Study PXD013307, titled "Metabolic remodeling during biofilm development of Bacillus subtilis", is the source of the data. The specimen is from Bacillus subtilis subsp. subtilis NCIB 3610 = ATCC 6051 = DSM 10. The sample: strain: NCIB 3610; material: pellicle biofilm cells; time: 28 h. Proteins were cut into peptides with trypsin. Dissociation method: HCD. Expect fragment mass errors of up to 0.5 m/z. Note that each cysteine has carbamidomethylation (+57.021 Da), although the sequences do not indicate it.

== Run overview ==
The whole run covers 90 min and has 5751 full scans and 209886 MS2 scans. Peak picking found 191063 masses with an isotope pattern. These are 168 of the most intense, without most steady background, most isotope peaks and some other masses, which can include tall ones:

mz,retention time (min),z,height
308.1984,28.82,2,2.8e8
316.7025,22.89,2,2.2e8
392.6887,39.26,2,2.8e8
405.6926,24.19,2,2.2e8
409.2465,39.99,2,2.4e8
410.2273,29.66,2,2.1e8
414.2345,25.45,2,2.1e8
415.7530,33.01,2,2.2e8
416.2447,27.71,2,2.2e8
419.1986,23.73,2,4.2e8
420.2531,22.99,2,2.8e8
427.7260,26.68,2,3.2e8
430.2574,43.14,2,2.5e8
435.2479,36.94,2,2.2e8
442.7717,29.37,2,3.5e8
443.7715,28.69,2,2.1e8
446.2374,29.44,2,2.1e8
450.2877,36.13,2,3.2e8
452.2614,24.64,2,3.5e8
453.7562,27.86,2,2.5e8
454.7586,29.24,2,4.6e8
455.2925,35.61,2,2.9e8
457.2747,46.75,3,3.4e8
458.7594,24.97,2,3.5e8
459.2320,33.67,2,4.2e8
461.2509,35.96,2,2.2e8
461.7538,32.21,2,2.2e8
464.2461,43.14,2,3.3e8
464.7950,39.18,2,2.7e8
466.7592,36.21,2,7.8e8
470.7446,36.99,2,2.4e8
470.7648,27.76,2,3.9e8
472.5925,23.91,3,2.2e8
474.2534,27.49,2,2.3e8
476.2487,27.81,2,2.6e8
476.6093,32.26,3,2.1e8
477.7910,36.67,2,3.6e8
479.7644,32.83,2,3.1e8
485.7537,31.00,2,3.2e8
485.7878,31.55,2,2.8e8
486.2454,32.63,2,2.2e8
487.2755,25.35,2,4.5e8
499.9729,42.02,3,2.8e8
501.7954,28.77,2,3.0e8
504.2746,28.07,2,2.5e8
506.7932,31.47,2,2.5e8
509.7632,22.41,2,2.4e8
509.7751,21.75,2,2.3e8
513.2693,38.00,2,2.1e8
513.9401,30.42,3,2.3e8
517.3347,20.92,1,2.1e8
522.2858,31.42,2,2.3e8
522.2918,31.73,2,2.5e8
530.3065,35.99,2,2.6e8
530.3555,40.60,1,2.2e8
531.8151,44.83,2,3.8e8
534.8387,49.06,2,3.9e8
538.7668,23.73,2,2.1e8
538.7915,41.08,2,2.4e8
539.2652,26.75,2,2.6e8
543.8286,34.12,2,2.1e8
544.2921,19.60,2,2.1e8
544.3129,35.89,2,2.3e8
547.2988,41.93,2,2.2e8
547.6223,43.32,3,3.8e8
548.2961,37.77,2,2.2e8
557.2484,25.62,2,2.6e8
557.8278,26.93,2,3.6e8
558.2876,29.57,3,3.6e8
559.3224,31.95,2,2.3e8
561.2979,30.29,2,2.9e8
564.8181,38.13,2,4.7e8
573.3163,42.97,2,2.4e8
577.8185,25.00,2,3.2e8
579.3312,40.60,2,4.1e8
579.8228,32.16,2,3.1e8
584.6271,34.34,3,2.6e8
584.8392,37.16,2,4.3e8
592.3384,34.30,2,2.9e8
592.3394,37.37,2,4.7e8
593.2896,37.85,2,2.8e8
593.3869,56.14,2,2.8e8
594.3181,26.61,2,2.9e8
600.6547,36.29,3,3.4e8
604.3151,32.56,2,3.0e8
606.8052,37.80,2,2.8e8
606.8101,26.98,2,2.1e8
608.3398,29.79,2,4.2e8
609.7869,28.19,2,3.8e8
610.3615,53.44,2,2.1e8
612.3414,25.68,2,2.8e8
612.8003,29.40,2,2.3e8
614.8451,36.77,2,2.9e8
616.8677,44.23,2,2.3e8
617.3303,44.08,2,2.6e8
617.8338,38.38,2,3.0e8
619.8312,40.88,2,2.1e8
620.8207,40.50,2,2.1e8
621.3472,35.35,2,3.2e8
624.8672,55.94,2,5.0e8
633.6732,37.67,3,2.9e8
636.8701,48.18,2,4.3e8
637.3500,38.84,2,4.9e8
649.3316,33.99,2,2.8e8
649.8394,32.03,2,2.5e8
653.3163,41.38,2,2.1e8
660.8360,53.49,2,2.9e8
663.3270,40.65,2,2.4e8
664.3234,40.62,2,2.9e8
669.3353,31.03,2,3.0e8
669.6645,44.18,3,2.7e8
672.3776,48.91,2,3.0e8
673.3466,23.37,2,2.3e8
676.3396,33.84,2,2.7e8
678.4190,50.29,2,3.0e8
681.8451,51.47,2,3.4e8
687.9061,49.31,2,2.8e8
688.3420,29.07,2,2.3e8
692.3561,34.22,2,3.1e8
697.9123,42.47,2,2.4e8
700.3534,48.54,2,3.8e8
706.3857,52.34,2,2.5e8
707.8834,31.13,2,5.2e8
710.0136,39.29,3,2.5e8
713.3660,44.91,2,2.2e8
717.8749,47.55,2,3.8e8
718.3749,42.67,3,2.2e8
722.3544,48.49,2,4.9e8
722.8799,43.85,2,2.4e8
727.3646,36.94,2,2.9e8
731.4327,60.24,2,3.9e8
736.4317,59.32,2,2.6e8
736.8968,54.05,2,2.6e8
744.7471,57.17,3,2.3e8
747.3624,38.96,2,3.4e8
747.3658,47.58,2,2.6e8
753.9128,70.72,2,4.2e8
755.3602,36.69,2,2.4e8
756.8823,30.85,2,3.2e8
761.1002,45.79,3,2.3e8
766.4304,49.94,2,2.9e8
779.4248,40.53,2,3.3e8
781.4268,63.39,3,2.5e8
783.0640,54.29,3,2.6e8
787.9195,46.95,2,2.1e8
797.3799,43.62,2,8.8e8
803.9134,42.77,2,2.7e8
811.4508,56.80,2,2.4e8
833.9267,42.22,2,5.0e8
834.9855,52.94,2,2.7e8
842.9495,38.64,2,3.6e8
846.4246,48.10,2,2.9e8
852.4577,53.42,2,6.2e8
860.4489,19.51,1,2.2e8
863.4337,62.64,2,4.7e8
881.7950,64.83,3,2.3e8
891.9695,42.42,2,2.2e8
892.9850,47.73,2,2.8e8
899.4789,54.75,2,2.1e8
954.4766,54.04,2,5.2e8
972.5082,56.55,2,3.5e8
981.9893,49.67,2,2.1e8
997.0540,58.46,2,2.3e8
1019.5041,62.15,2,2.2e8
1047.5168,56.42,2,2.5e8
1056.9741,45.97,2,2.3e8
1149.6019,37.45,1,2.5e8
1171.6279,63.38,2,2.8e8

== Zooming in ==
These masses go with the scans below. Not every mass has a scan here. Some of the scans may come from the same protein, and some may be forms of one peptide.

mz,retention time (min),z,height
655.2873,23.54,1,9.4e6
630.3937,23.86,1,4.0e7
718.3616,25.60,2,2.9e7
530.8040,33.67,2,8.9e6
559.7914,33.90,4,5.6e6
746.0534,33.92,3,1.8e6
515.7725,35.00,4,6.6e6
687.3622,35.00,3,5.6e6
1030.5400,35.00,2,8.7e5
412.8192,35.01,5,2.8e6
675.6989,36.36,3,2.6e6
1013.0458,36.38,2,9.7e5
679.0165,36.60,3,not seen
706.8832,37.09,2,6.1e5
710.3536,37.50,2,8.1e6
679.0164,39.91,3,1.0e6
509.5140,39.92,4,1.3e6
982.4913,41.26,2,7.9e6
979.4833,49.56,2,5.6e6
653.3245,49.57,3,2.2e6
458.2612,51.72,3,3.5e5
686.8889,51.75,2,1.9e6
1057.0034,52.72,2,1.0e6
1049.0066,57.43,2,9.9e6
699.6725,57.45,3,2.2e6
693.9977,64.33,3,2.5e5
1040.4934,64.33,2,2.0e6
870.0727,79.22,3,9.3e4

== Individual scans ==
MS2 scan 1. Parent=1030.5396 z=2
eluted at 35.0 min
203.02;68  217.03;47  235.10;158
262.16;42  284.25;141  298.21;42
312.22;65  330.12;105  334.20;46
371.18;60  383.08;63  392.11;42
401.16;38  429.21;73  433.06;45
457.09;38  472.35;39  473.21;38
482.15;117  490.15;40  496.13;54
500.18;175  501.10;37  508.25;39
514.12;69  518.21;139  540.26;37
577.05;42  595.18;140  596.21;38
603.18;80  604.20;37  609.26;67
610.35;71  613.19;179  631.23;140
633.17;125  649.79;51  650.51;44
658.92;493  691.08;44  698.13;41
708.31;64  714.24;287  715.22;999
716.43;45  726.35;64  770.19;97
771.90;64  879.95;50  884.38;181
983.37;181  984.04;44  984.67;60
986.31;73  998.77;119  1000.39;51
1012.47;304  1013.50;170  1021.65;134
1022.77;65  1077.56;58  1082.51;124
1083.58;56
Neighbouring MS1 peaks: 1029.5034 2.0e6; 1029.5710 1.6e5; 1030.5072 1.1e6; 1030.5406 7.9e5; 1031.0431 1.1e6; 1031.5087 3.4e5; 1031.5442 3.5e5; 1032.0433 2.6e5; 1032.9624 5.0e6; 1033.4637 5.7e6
Identified fragments:
312.22,y2 +HR
633.17,y5 +GTY
770.19,y6 +H
884.38,y7 +N
983.37,y8 +V
1082.51,y9 +V
610.35,y10^2 +H
658.92,y11^2 +P
715.22,y12^2 +L
771.90,y13^2 +L
879.95,y15^2 +SE
203.02,b2 +TT
518.21,b5 +VSE
631.23,b6 +L
1077.56,b10
714.24,b13^2 +VNH
457.09,y3-H2O
284.25,b3-H2O
371.18,b4-H2O
500.18,b5-H2O
613.19,b6-H2O
726.35,b7-H2O
490.15,a5
603.18,a6
1021.65,precursor-H2O^2
501.10,b5-H2O M+1
1083.58,y9 M+1
Interpretation: TTVSELLPHVVNHGTYHR, probability 99%

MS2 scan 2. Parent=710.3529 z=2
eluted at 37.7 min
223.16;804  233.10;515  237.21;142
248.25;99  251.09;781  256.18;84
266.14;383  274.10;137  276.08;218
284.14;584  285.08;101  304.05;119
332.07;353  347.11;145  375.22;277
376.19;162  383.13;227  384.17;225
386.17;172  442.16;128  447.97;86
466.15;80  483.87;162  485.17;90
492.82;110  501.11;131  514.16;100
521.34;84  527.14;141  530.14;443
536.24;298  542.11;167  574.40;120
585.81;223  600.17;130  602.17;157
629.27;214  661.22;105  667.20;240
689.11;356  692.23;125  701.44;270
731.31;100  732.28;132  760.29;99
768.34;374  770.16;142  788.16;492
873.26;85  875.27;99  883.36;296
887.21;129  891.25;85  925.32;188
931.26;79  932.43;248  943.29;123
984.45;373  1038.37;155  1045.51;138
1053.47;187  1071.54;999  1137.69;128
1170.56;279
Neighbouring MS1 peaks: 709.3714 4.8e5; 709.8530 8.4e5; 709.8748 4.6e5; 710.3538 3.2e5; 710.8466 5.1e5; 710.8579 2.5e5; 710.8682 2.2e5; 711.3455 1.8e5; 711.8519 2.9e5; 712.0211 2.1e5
Identified fragments:
574.40,y5
689.11,y6 +D
932.43,y8 +DK
304.05,b3 +M[Oxidation]VG
731.31,b7
485.17,y4-H2O
276.08,a3
347.11,a4
375.22,y3 or b4
1045.51,y9 or b10
701.44,precursor-H2O^2
Interpretation: M[Oxidation]VGAIDKDAQEAR, probability 30%; or something else, probability 70%

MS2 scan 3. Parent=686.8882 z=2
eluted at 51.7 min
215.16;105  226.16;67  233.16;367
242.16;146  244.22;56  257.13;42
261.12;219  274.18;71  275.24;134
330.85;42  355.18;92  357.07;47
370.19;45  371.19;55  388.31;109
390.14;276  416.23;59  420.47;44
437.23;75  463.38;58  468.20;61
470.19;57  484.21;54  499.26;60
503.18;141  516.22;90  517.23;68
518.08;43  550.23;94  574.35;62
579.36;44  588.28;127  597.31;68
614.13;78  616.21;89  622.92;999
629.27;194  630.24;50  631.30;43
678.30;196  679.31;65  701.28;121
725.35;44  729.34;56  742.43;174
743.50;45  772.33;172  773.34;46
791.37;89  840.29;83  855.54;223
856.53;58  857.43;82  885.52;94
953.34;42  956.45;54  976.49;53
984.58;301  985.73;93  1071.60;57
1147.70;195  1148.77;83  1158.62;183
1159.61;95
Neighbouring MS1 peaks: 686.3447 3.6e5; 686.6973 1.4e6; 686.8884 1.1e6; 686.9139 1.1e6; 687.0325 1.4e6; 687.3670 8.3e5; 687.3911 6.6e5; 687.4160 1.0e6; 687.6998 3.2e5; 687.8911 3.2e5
Identified fragments:
388.31,y3 +QLK
588.28,y5 +AE
701.28,y6 +L
772.33,y7 +A
885.52,y8 +L
956.45,y9 +A
1071.60,y10 +D
1158.62,y11 +S
215.16,b2 +TL
242.16,y2-H2O
370.19,y3-H2O
371.19,y3-NH3
499.26,y4-H2O
470.19,b5-H2O
274.18,a3
773.34,y7 M+1
1159.61,y11 M+1
Interpretation: TLSDALALAEQLK, probability 99%

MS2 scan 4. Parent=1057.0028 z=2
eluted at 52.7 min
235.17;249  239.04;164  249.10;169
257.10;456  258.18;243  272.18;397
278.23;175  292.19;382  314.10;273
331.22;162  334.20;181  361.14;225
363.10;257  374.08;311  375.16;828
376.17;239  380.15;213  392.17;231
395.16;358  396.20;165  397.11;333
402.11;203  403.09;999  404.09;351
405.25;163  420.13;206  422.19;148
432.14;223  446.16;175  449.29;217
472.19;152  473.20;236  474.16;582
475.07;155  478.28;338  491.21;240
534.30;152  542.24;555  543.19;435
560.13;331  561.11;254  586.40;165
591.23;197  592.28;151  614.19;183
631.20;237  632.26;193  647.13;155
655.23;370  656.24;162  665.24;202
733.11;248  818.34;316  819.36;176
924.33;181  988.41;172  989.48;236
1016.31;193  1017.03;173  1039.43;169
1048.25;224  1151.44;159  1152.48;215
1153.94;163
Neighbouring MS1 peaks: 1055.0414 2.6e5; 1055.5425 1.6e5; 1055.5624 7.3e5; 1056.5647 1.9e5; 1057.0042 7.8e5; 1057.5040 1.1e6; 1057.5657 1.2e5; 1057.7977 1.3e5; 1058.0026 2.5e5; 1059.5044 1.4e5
Identified fragments:
395.16,y3 +M[Oxidation]TK
542.24,y4 +F
655.23,y5 +L
818.34,y6 +Y
988.41,y8 +GL
1151.44,y9 +Y
733.11,y12^2 +PTD
257.10,b3 +QAG
420.13,b4 +Y
491.21,b5 +A
239.04,b3-H2O
402.11,b4-H2O
403.09,b4-NH3
473.20,b5-H2O
474.16,b5-NH3
560.13,b6-H2O
631.20,b7-H2O
392.17,a4
1048.25,precursor-H2O^2
404.09,b4-NH3 M+1
475.07,b5-NH3 M+1
656.24,y5 M+1
819.36,y6 M+1
Interpretation: QAGYASAPTDYGLYLFM[Oxidation]TK, probability 99%

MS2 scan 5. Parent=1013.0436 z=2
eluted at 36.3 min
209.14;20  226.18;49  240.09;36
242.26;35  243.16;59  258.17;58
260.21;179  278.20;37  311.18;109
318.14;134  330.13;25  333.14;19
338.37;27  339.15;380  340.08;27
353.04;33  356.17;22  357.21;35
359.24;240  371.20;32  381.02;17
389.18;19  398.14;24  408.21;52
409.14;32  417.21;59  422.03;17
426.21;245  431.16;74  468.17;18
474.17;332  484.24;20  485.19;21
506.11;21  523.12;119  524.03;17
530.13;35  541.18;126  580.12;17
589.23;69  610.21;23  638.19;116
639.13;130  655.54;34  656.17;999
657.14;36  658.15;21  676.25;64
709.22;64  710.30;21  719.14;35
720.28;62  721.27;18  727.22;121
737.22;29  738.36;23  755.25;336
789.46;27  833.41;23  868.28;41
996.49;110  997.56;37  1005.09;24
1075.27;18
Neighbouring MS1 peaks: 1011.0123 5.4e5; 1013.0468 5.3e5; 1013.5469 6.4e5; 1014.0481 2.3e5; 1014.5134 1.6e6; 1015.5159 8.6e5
Identified fragments:
278.20,y2 +MK
833.41,y8
258.17,b2 +EQ
371.20,b3 +L
485.19,b4 +N
260.21,y2-H2O
431.16,y4-NH3
240.09,b2-H2O
353.04,b3-H2O
468.17,b4-NH3
Interpretation: EQLNKPLQIQNPSSGIMK, probability 90%

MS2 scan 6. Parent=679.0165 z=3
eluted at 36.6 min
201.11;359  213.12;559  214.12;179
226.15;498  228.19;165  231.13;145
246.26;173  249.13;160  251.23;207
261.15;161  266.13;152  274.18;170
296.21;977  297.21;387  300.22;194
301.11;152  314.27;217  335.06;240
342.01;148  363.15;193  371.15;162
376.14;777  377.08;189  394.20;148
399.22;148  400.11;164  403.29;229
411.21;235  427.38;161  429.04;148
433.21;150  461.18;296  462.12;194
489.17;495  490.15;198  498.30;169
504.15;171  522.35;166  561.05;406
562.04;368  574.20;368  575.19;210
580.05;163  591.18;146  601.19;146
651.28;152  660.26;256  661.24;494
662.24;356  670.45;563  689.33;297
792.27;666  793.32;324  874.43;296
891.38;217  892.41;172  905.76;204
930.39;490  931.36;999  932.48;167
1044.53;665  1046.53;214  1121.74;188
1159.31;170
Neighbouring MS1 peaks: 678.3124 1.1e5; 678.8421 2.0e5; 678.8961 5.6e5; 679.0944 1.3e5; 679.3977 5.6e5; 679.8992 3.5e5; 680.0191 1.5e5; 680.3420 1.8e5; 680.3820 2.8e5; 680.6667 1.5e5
Identified fragments:
274.18,y2 +VR
411.21,y3 +H
574.20,y4 +Y
792.27,y6 +SM
891.38,y7 +V
561.05,y9^2 +TE
661.24,y11^2 +IS
905.76,y15^2
226.15,b2 +PK
601.19,b5 +PDY
931.36,b16^2
394.20,y3-NH3
874.43,y7-NH3
793.32,y6 M+1
Interpretation: PKPDYLISTEVSMYHVR, probability 99%

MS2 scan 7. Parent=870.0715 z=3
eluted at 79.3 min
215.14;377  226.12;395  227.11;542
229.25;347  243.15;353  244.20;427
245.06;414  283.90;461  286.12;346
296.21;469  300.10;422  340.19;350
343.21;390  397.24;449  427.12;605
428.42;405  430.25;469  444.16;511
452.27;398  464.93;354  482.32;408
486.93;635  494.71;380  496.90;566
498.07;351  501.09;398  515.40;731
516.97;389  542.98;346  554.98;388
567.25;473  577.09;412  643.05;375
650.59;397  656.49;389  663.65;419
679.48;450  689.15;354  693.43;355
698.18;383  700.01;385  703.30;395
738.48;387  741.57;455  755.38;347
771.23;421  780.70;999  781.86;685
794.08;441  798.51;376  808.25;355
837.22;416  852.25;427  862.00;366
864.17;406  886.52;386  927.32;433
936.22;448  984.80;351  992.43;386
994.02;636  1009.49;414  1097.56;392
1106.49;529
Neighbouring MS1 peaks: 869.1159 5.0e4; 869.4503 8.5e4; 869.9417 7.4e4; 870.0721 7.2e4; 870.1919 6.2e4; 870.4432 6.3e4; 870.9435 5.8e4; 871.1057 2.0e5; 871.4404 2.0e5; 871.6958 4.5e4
Identified fragments: none
Interpretation: no reliable match

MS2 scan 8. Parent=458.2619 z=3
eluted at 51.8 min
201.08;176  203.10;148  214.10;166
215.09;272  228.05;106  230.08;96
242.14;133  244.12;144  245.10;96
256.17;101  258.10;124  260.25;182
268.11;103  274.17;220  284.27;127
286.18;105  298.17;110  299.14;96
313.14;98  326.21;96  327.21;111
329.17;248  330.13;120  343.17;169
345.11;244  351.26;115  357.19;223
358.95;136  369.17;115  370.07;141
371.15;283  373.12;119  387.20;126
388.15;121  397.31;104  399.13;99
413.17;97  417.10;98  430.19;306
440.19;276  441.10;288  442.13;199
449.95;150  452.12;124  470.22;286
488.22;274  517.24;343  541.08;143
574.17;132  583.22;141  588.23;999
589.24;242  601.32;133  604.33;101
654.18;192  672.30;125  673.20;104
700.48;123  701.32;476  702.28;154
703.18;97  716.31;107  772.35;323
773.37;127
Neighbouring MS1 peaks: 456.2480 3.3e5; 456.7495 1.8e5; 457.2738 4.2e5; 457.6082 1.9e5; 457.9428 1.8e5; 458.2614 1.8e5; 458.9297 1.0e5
The same neutral mass as scan 3, at another charge and at about the same time. Shared peaks include that scan's b2, y3, y5, y6 and y7.
Identified fragments:
388.15,y3 +QLK
517.24,y4 +E
588.23,y5 +A
701.32,y6 +L
351.26,y6^2
772.35,y7 +A
215.09,b2 +TL
417.10,b4 +SD
488.22,b5 +A
601.32,b6 +L
672.30,b7 +A
242.14,y2-H2O
371.15,y3-NH3
399.13,b4-H2O
274.17,a3
589.24,y5 M+1
702.28,y6 M+1
773.37,y7 M+1
Interpretation: TLSDALALAEQLK, probability 99%

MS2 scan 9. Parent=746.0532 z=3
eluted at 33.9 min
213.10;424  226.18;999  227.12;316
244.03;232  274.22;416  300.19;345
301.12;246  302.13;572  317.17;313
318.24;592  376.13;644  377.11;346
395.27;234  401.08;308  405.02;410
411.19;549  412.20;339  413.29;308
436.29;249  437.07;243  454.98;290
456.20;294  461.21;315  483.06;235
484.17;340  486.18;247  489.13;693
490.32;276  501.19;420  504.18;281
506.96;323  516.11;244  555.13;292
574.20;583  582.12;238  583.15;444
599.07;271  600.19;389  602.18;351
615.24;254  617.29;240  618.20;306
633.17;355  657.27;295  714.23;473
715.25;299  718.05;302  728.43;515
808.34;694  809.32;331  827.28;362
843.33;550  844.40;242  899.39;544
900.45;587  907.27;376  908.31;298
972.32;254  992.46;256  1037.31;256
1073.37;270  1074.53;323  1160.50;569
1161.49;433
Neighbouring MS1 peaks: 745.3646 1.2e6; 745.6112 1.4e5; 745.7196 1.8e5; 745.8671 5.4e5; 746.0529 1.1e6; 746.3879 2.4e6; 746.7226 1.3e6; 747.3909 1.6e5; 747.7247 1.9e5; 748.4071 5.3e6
Identified fragments:
274.22,y2 +VR
574.20,y4 +YH
808.34,y6 +SM[Oxidation]
907.27,y7 +V
899.39,b8
506.96,b9^2 +I
401.08,b11^3 +ST
555.13,b15^3
411.19,y3 or b4
809.32,y6 M+1
Interpretation: GKPKPDYLISTEVSM[Oxidation]YHVR, probability 90%

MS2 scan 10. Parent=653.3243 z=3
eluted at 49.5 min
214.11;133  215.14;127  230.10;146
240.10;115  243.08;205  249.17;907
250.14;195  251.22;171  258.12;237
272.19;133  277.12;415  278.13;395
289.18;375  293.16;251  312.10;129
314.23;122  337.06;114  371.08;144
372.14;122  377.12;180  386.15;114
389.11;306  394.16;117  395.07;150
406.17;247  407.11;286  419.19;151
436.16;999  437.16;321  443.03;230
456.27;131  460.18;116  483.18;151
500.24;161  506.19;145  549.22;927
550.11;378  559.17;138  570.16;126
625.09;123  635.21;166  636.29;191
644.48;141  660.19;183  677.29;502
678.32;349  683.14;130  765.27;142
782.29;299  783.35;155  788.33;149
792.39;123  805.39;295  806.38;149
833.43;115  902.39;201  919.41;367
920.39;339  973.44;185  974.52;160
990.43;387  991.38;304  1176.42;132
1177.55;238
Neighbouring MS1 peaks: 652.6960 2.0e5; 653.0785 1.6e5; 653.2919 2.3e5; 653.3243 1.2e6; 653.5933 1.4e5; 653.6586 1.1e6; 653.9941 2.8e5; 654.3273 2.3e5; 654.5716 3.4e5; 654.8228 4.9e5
Identified fragments:
289.18,y2 +NR
436.16,y3 +F
549.22,y4 +I
677.29,y5 +Q
805.39,y6 +Q
919.41,y7 +N
460.18,y7^2
990.43,y8 +A
1176.42,y9 +W
277.12,b2 +LY
406.17,b3 +E
683.14,b5 +YN
782.29,b6 +V
419.19,y3-NH3
788.33,y6-NH3
902.39,y7-NH3
973.44,y8-NH3
765.27,b6-NH3
249.17,a2
437.16,y3 M+1
550.11,y4 M+1
783.35,b6 M+1
806.38,y6 M+1
991.38,y8 M+1
Interpretation: LYEYNVWANQQIFNR, probability 99%

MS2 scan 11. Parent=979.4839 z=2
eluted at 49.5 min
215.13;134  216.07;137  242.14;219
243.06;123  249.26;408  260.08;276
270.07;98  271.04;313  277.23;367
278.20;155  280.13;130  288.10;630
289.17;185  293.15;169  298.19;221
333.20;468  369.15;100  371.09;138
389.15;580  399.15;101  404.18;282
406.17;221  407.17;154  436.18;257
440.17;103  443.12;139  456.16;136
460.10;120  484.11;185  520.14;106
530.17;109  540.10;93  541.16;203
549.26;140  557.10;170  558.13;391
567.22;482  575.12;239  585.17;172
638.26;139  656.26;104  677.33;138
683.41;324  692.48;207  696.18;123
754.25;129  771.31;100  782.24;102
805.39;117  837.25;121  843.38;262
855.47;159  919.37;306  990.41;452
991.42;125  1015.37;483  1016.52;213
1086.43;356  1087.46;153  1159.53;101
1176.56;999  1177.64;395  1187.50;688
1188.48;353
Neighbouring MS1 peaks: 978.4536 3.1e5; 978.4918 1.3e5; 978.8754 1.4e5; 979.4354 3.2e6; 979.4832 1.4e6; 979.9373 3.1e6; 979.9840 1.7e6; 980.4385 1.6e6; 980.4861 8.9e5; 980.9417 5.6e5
The same neutral mass as scan 10, at another charge and at about the same time. Shared peaks include scan 10's b6, y3, y4, y5, y6, y7, y8 and y9.
Identified fragments:
436.18,y3 +FNR
549.26,y4 +I
677.33,y5 +Q
805.39,y6 +Q
919.37,y7 +N
990.41,y8 +A
1176.56,y9 +W
277.23,b2 +LY
406.17,b3 +E
683.41,b5 +YN
782.24,b6 +V
271.04,y2-H2O
1159.53,y9-NH3
249.26,a2
541.16,a4
754.25,a6
991.42,y8 M+1
1177.64,y9 M+1
Interpretation: LYEYNVWANQQIFNR, probability 99%

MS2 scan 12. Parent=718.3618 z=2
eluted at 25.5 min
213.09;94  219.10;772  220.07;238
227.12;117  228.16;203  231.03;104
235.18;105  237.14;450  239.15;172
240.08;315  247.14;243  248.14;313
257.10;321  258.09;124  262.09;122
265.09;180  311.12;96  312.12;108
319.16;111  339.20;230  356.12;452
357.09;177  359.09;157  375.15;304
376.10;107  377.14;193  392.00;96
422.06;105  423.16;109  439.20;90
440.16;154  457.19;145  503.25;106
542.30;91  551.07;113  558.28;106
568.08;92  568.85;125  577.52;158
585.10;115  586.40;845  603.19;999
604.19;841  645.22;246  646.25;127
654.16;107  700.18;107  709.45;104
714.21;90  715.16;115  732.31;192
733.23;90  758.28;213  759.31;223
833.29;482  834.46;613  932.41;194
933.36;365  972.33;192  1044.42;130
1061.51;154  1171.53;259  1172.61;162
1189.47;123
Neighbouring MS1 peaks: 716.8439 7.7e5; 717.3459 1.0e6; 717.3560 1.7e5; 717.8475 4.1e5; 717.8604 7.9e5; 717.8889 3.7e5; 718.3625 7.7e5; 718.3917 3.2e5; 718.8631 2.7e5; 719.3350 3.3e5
Identified fragments: none
Interpretation: no reliable match

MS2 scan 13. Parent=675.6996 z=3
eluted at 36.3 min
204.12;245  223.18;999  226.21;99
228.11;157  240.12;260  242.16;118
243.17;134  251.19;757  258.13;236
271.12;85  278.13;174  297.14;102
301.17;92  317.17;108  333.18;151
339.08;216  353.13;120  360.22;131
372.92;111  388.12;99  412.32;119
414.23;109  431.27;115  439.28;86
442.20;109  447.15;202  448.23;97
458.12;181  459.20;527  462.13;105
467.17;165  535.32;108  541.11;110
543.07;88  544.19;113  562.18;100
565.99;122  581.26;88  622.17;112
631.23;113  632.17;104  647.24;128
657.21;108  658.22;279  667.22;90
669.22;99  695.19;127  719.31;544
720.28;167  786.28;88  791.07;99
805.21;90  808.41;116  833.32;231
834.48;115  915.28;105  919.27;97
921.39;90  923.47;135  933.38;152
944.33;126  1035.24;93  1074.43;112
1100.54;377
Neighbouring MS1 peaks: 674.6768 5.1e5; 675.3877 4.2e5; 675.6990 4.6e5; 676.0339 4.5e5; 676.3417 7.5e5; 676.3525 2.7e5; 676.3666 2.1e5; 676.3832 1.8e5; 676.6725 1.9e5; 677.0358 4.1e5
The same neutral mass as scan 5, in a different charge state and at about the same time. Shared peaks include scan 5's b2, y2 and y8.
Identified fragments:
278.13,y2 +MK
535.32,y5 +SGI
622.17,y6 +S
719.31,y7 +P
833.32,y8 +N
1074.43,y10 +IQ
258.13,b2 +EQ
412.32,b7^2
240.12,b2-H2O
353.13,b3-H2O
933.38,b8-H2O
720.28,y7 M+1
834.48,y8 M+1
Interpretation: EQLNKPLQIQNPSSGIMK, probability 99%

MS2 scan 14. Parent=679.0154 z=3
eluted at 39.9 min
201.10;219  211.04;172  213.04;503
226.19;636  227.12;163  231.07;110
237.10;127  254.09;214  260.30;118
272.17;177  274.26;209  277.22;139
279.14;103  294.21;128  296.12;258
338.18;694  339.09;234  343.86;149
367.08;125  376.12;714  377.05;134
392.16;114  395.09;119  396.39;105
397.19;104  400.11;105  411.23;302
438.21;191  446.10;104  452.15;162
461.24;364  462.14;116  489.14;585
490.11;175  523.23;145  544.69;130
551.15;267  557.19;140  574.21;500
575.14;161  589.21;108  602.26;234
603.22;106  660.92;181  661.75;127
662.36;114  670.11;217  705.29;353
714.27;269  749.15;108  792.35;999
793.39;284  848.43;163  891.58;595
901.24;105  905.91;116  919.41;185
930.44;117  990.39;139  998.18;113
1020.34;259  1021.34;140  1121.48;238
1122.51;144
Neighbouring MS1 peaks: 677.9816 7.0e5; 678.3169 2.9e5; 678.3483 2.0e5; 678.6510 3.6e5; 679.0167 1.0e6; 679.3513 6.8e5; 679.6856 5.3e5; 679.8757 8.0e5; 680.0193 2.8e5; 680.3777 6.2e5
Same precursor as scan 6, but 3 min later. The peaks in common include scan 6's b2, y2, y3, y4, y6, y7 and y15^2.
Identified fragments:
274.26,y2 +VR
411.23,y3 +H
574.21,y4 +Y
705.29,y5 +M
792.35,y6 +S
891.58,y7 +V
1020.34,y8 +E
1121.48,y9 +T
905.91,y15^2
226.19,b2 +PK
438.21,b4 +PD
714.27,b6 +YL
575.14,y4 M+1
793.39,y6 M+1
1021.34,y8 M+1
1122.51,y9 M+1
Interpretation: PKPDYLISTEVSMYHVR, probability 99%

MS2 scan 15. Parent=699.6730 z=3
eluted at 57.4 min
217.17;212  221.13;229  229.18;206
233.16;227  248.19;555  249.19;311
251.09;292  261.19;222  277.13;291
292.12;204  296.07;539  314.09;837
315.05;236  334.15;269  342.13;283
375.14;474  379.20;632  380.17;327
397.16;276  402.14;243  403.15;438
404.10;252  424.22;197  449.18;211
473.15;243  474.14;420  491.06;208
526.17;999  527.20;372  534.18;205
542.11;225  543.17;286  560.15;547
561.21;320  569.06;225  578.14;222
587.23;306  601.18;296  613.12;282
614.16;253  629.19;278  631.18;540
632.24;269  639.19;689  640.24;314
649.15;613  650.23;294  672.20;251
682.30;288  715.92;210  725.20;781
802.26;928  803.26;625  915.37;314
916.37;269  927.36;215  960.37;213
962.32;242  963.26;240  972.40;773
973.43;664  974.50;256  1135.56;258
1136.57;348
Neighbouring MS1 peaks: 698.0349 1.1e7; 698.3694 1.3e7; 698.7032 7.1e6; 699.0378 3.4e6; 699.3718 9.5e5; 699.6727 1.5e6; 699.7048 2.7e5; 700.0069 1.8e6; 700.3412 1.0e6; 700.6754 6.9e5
Against scan 4, this peptide measures about 15.99 Da lighter. The peaks in common include scan 4's b5. Shifted by that mass: scan 4's y3 to 379.20, y4 to 526.17, y5 to 639.19, y6 to 802.26, y8 to 972.40.
Identified fragments:
248.19,y2 +TK
379.20,y3 +M
526.17,y4 +F
639.19,y5 +L
802.26,y6 +Y
915.37,y7 +L
972.40,y8 +G
1135.56,y9 +Y
725.20,y12^2 +PTD
491.06,b5
578.14,b6 +S
649.15,b7 +A
424.22,b9^2 +PT
962.32,b10 +D
715.92,y12-H2O^2
473.15,b5-H2O
560.15,b6-H2O
631.18,b7-H2O
402.14,b4-H2O or y6^2
527.20,y4 M+1
632.24,b7-H2O M+1
640.24,y5 M+1
650.23,b7 M+1
803.26,y6 M+1
Interpretation: QAGYASAPTDYGLYLFMTK, probability 99%

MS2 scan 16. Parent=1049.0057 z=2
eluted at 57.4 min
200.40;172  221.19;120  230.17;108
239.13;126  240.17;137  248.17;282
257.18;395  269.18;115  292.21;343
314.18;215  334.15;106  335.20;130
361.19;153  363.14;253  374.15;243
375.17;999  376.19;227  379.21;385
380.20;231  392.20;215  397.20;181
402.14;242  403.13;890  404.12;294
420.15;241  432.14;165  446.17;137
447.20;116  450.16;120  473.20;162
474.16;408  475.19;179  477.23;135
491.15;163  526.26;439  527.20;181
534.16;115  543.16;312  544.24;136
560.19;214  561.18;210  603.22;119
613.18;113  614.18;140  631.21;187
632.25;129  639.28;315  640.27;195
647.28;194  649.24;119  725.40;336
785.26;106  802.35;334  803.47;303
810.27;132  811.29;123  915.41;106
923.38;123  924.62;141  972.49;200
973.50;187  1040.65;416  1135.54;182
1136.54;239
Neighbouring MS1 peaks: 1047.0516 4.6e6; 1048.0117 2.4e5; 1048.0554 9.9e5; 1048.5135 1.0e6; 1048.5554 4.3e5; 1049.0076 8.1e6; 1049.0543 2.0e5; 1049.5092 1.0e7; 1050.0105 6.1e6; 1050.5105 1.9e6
The same neutral mass as scan 15, in a different charge state and at about the same time. Recurring here: scan 15's y2, y3, y4, y5, y6, y7, y8 and y9.
Identified fragments:
248.17,y2 +TK
379.21,y3 +M
526.26,y4 +F
639.28,y5 +L
802.35,y6 +Y
915.41,y7 +L
972.49,y8 +G
1135.54,y9 +Y
257.18,b3 +QAG
420.15,b4 +Y
491.15,b5 +A
649.24,b7 +SA
230.17,y2-H2O
361.19,y3-H2O
239.13,b3-H2O
240.17,b3-NH3
402.14,b4-H2O
403.13,b4-NH3
473.20,b5-H2O
474.16,b5-NH3
560.19,b6-H2O
631.21,b7-H2O
392.20,a4
404.12,b4-NH3 M+1
527.20,y4 M+1
Interpretation: QAGYASAPTDYGLYLFMTK, probability 99%

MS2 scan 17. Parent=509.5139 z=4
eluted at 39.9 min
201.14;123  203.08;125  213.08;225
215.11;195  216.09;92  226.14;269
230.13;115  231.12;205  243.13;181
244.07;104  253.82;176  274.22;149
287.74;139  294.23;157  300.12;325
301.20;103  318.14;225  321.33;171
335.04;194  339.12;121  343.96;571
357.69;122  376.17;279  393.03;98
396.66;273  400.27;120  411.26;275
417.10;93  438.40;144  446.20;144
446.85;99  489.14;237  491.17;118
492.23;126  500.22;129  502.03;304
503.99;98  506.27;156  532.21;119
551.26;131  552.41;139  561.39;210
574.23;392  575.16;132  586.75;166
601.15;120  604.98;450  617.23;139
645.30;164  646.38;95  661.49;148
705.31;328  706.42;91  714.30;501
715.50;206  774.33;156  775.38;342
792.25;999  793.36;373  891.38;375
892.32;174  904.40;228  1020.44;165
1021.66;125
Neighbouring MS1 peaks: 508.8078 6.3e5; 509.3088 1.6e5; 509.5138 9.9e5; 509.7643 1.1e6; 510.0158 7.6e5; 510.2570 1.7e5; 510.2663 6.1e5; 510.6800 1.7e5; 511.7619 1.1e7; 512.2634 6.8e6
The same neutral mass as scan 6, at another charge, but 3 min later. The peaks in common include scan 6's b5, y2, y3, y4, y6, y7, y9^2 and y11^2.
Identified fragments:
274.22,y2 +VR
411.26,y3 +H
574.23,y4 +Y
287.74,y4^2
705.31,y5 +M
792.25,y6 +S
396.66,y6^2
891.38,y7 +V
446.20,y7^2
1020.44,y8 +E
561.39,y9^2 +T
604.98,y10^2 +S
661.49,y11^2 +I
226.14,b2 +PK
601.15,b5 +PDY
714.30,b6 +L
357.69,b6^2
774.33,y6-H2O
575.16,y4 M+1
706.42,y5 M+1
715.50,b6 M+1
793.36,y6 M+1
892.32,y7 M+1
Interpretation: PKPDYLISTEVSMYHVR, probability 99%

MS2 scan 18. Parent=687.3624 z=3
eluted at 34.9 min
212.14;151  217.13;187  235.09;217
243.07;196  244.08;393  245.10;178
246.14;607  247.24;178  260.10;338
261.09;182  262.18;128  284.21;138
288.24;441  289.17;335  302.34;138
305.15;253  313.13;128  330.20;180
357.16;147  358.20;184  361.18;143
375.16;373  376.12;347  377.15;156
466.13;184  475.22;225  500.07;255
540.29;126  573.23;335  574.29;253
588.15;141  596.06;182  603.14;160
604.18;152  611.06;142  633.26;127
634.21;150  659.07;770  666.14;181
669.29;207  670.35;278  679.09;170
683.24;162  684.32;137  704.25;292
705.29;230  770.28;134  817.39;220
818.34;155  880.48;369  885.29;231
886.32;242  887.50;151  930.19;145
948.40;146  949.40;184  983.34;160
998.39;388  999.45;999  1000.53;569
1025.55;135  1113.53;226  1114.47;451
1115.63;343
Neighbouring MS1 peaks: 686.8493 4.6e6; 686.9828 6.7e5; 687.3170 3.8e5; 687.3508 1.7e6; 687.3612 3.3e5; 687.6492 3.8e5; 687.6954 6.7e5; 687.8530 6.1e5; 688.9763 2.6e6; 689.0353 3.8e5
The same neutral mass as scan 1, at another charge and at about the same time. Shared peaks include that scan's y5, y6, y8 and y11^2.
Identified fragments:
475.22,y3 +YHR
633.26,y5 +GT
770.28,y6 +H
983.34,y8 +VN
659.07,y11^2 +PHV
302.34,b3 +TTV
284.21,b3-H2O
Interpretation: TTVSELLPHVVNHGTYHR, probability 90%

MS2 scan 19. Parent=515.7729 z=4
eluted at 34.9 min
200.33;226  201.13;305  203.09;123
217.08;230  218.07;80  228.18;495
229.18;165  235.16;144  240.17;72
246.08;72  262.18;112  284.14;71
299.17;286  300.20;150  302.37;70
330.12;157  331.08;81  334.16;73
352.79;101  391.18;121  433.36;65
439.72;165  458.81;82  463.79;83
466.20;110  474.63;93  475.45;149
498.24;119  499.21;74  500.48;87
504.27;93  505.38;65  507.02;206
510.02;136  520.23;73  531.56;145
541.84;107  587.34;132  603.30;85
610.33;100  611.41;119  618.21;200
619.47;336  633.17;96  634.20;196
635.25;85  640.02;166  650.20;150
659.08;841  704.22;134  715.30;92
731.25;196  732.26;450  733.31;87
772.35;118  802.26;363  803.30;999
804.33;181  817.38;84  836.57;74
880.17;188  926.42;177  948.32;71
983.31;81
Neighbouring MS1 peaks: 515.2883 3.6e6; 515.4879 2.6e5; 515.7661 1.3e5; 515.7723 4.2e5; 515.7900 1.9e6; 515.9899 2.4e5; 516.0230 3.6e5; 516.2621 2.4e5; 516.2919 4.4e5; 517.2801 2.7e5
The same neutral mass as scan 1, at another charge and at about the same time. Shared peaks include that scan's b2, y5, y8, y10^2, y11^2, y12^2, y13^2 and y15^2.
Identified fragments:
633.17,y5
983.31,y8 +VNH
541.84,y9^2 +V
610.33,y10^2 +H
659.08,y11^2 +P
439.72,y11^3
715.30,y12^2 +L
772.35,y13^2 +L
836.57,y14^2 +E
880.17,y15^2 +S
203.09,b2 +TT
302.37,b3 +V
284.14,b3-H2O
Interpretation: TTVSELLPHVVNHGTYHR, probability 99%

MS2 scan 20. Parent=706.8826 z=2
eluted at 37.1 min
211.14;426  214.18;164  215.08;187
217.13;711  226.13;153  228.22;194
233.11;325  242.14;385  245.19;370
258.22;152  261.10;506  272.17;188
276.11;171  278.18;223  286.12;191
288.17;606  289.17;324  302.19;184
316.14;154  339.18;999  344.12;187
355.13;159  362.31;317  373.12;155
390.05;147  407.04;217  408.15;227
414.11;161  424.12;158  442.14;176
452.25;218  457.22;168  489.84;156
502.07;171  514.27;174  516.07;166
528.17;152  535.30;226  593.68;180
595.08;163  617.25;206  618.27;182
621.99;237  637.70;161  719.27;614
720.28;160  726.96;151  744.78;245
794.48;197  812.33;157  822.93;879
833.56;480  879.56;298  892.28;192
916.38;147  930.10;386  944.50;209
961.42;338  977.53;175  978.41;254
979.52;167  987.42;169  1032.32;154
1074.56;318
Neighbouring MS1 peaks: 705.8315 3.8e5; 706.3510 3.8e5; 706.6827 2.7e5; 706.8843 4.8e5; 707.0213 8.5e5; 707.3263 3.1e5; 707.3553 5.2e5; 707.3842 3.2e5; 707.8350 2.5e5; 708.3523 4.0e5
Against scan 13, this peptide measures about 612.33 Da lighter. Recurring here: scan 13's y2, y5, y7, y8 and y10.
Identified fragments:
278.18,y2 +MK
535.30,y5 +SGI
719.27,y7 +PS
833.56,y8 +N
961.42,y9 +Q
1074.56,y10 +I
211.14,b2 +PL
339.18,b3 +Q
452.25,b4 +I
261.10,y2-NH3
373.12,y3-H2O
720.28,y7 M+1
Interpretation: PLQIQNPSSGIMK, probability 99%

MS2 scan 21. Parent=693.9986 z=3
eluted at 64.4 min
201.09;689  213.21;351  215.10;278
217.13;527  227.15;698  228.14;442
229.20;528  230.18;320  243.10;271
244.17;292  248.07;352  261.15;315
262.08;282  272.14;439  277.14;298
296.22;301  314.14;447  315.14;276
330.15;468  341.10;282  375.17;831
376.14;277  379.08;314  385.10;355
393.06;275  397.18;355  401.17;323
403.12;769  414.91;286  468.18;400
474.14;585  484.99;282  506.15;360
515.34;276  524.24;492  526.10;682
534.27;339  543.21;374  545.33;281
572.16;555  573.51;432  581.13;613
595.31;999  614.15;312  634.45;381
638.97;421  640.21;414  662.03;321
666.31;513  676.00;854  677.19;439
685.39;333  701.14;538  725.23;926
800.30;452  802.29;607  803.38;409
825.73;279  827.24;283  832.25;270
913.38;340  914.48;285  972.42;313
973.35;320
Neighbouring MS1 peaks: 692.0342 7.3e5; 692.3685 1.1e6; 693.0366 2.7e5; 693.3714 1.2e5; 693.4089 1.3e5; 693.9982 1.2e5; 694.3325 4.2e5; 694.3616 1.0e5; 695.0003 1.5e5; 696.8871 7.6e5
Compared with scan 16, this peptide measures about 17.02 Da lighter. The peaks in common include scan 16's y2, y3, y4, y6 and y8. Shifted by that mass: scan 16's b4 to 403.12, b5 to 474.14.
Identified fragments:
248.07,y2 +TK
379.08,y3 +M
526.10,y4 +F
802.29,y6 +YL
972.42,y8 +GL
725.23,y12^2
403.12,b4
474.14,b5 +A
Interpretation: [Gln->pyro-Glu]-QAGYASAPTDYGLYLFMTK, probability 99%

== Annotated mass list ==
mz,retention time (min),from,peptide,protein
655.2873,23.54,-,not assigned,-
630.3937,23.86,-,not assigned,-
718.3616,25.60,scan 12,not assigned,-
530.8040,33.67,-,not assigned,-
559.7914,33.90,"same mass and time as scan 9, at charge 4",GKPKPDYLISTEVSM[Oxidation]YHVR,hmoA
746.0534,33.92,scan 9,GKPKPDYLISTEVSM[Oxidation]YHVR,hmoA
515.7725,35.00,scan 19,TTVSELLPHVVNHGTYHR,dinB
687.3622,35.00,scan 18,TTVSELLPHVVNHGTYHR,dinB
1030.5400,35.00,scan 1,TTVSELLPHVVNHGTYHR,dinB
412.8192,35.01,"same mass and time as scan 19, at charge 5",TTVSELLPHVVNHGTYHR,dinB
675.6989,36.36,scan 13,EQLNKPLQIQNPSSGIMK,dinB
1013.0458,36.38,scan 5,EQLNKPLQIQNPSSGIMK,dinB
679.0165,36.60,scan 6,PKPDYLISTEVSMYHVR,hmoA
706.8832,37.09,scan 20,PLQIQNPSSGIMK,dinB
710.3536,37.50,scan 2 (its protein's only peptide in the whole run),M[Oxidation]VGAIDKDAQEAR (only a guess),"Phage tail tape measure protein (A0A8I1WKY2), if the peptide is right (rests on one peptide)"
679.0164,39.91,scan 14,PKPDYLISTEVSMYHVR,hmoA
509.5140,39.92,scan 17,PKPDYLISTEVSMYHVR,hmoA
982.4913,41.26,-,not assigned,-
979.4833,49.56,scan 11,LYEYNVWANQQIFNR,dinB
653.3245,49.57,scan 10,LYEYNVWANQQIFNR,dinB
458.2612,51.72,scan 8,TLSDALALAEQLK,dinB
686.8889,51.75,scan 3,TLSDALALAEQLK,dinB
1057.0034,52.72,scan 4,QAGYASAPTDYGLYLFM[Oxidation]TK,dinB
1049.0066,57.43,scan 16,QAGYASAPTDYGLYLFMTK,dinB
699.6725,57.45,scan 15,QAGYASAPTDYGLYLFMTK,dinB
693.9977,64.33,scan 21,[Gln->pyro-Glu]-QAGYASAPTDYGLYLFMTK,dinB
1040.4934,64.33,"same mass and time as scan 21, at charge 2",[Gln->pyro-Glu]-QAGYASAPTDYGLYLFMTK,dinB
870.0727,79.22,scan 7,not assigned,-

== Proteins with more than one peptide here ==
- Scans 1, 3, 4, 5, 8, 10, 11, 13, 15, 16, 18, 19, 20 and 21: 6 peptides of Protein DinB (dinB, Q02886). These scans cover residues 8-22, 64-76, 106-141 and 150-168 of its 172 residues.
- Scans 6, 9, 14 and 17: 2 peptides of Heme-degrading monooxygenase HmoA (hmoA, O31534). These scans cover residues 81-99 of its 108 residues.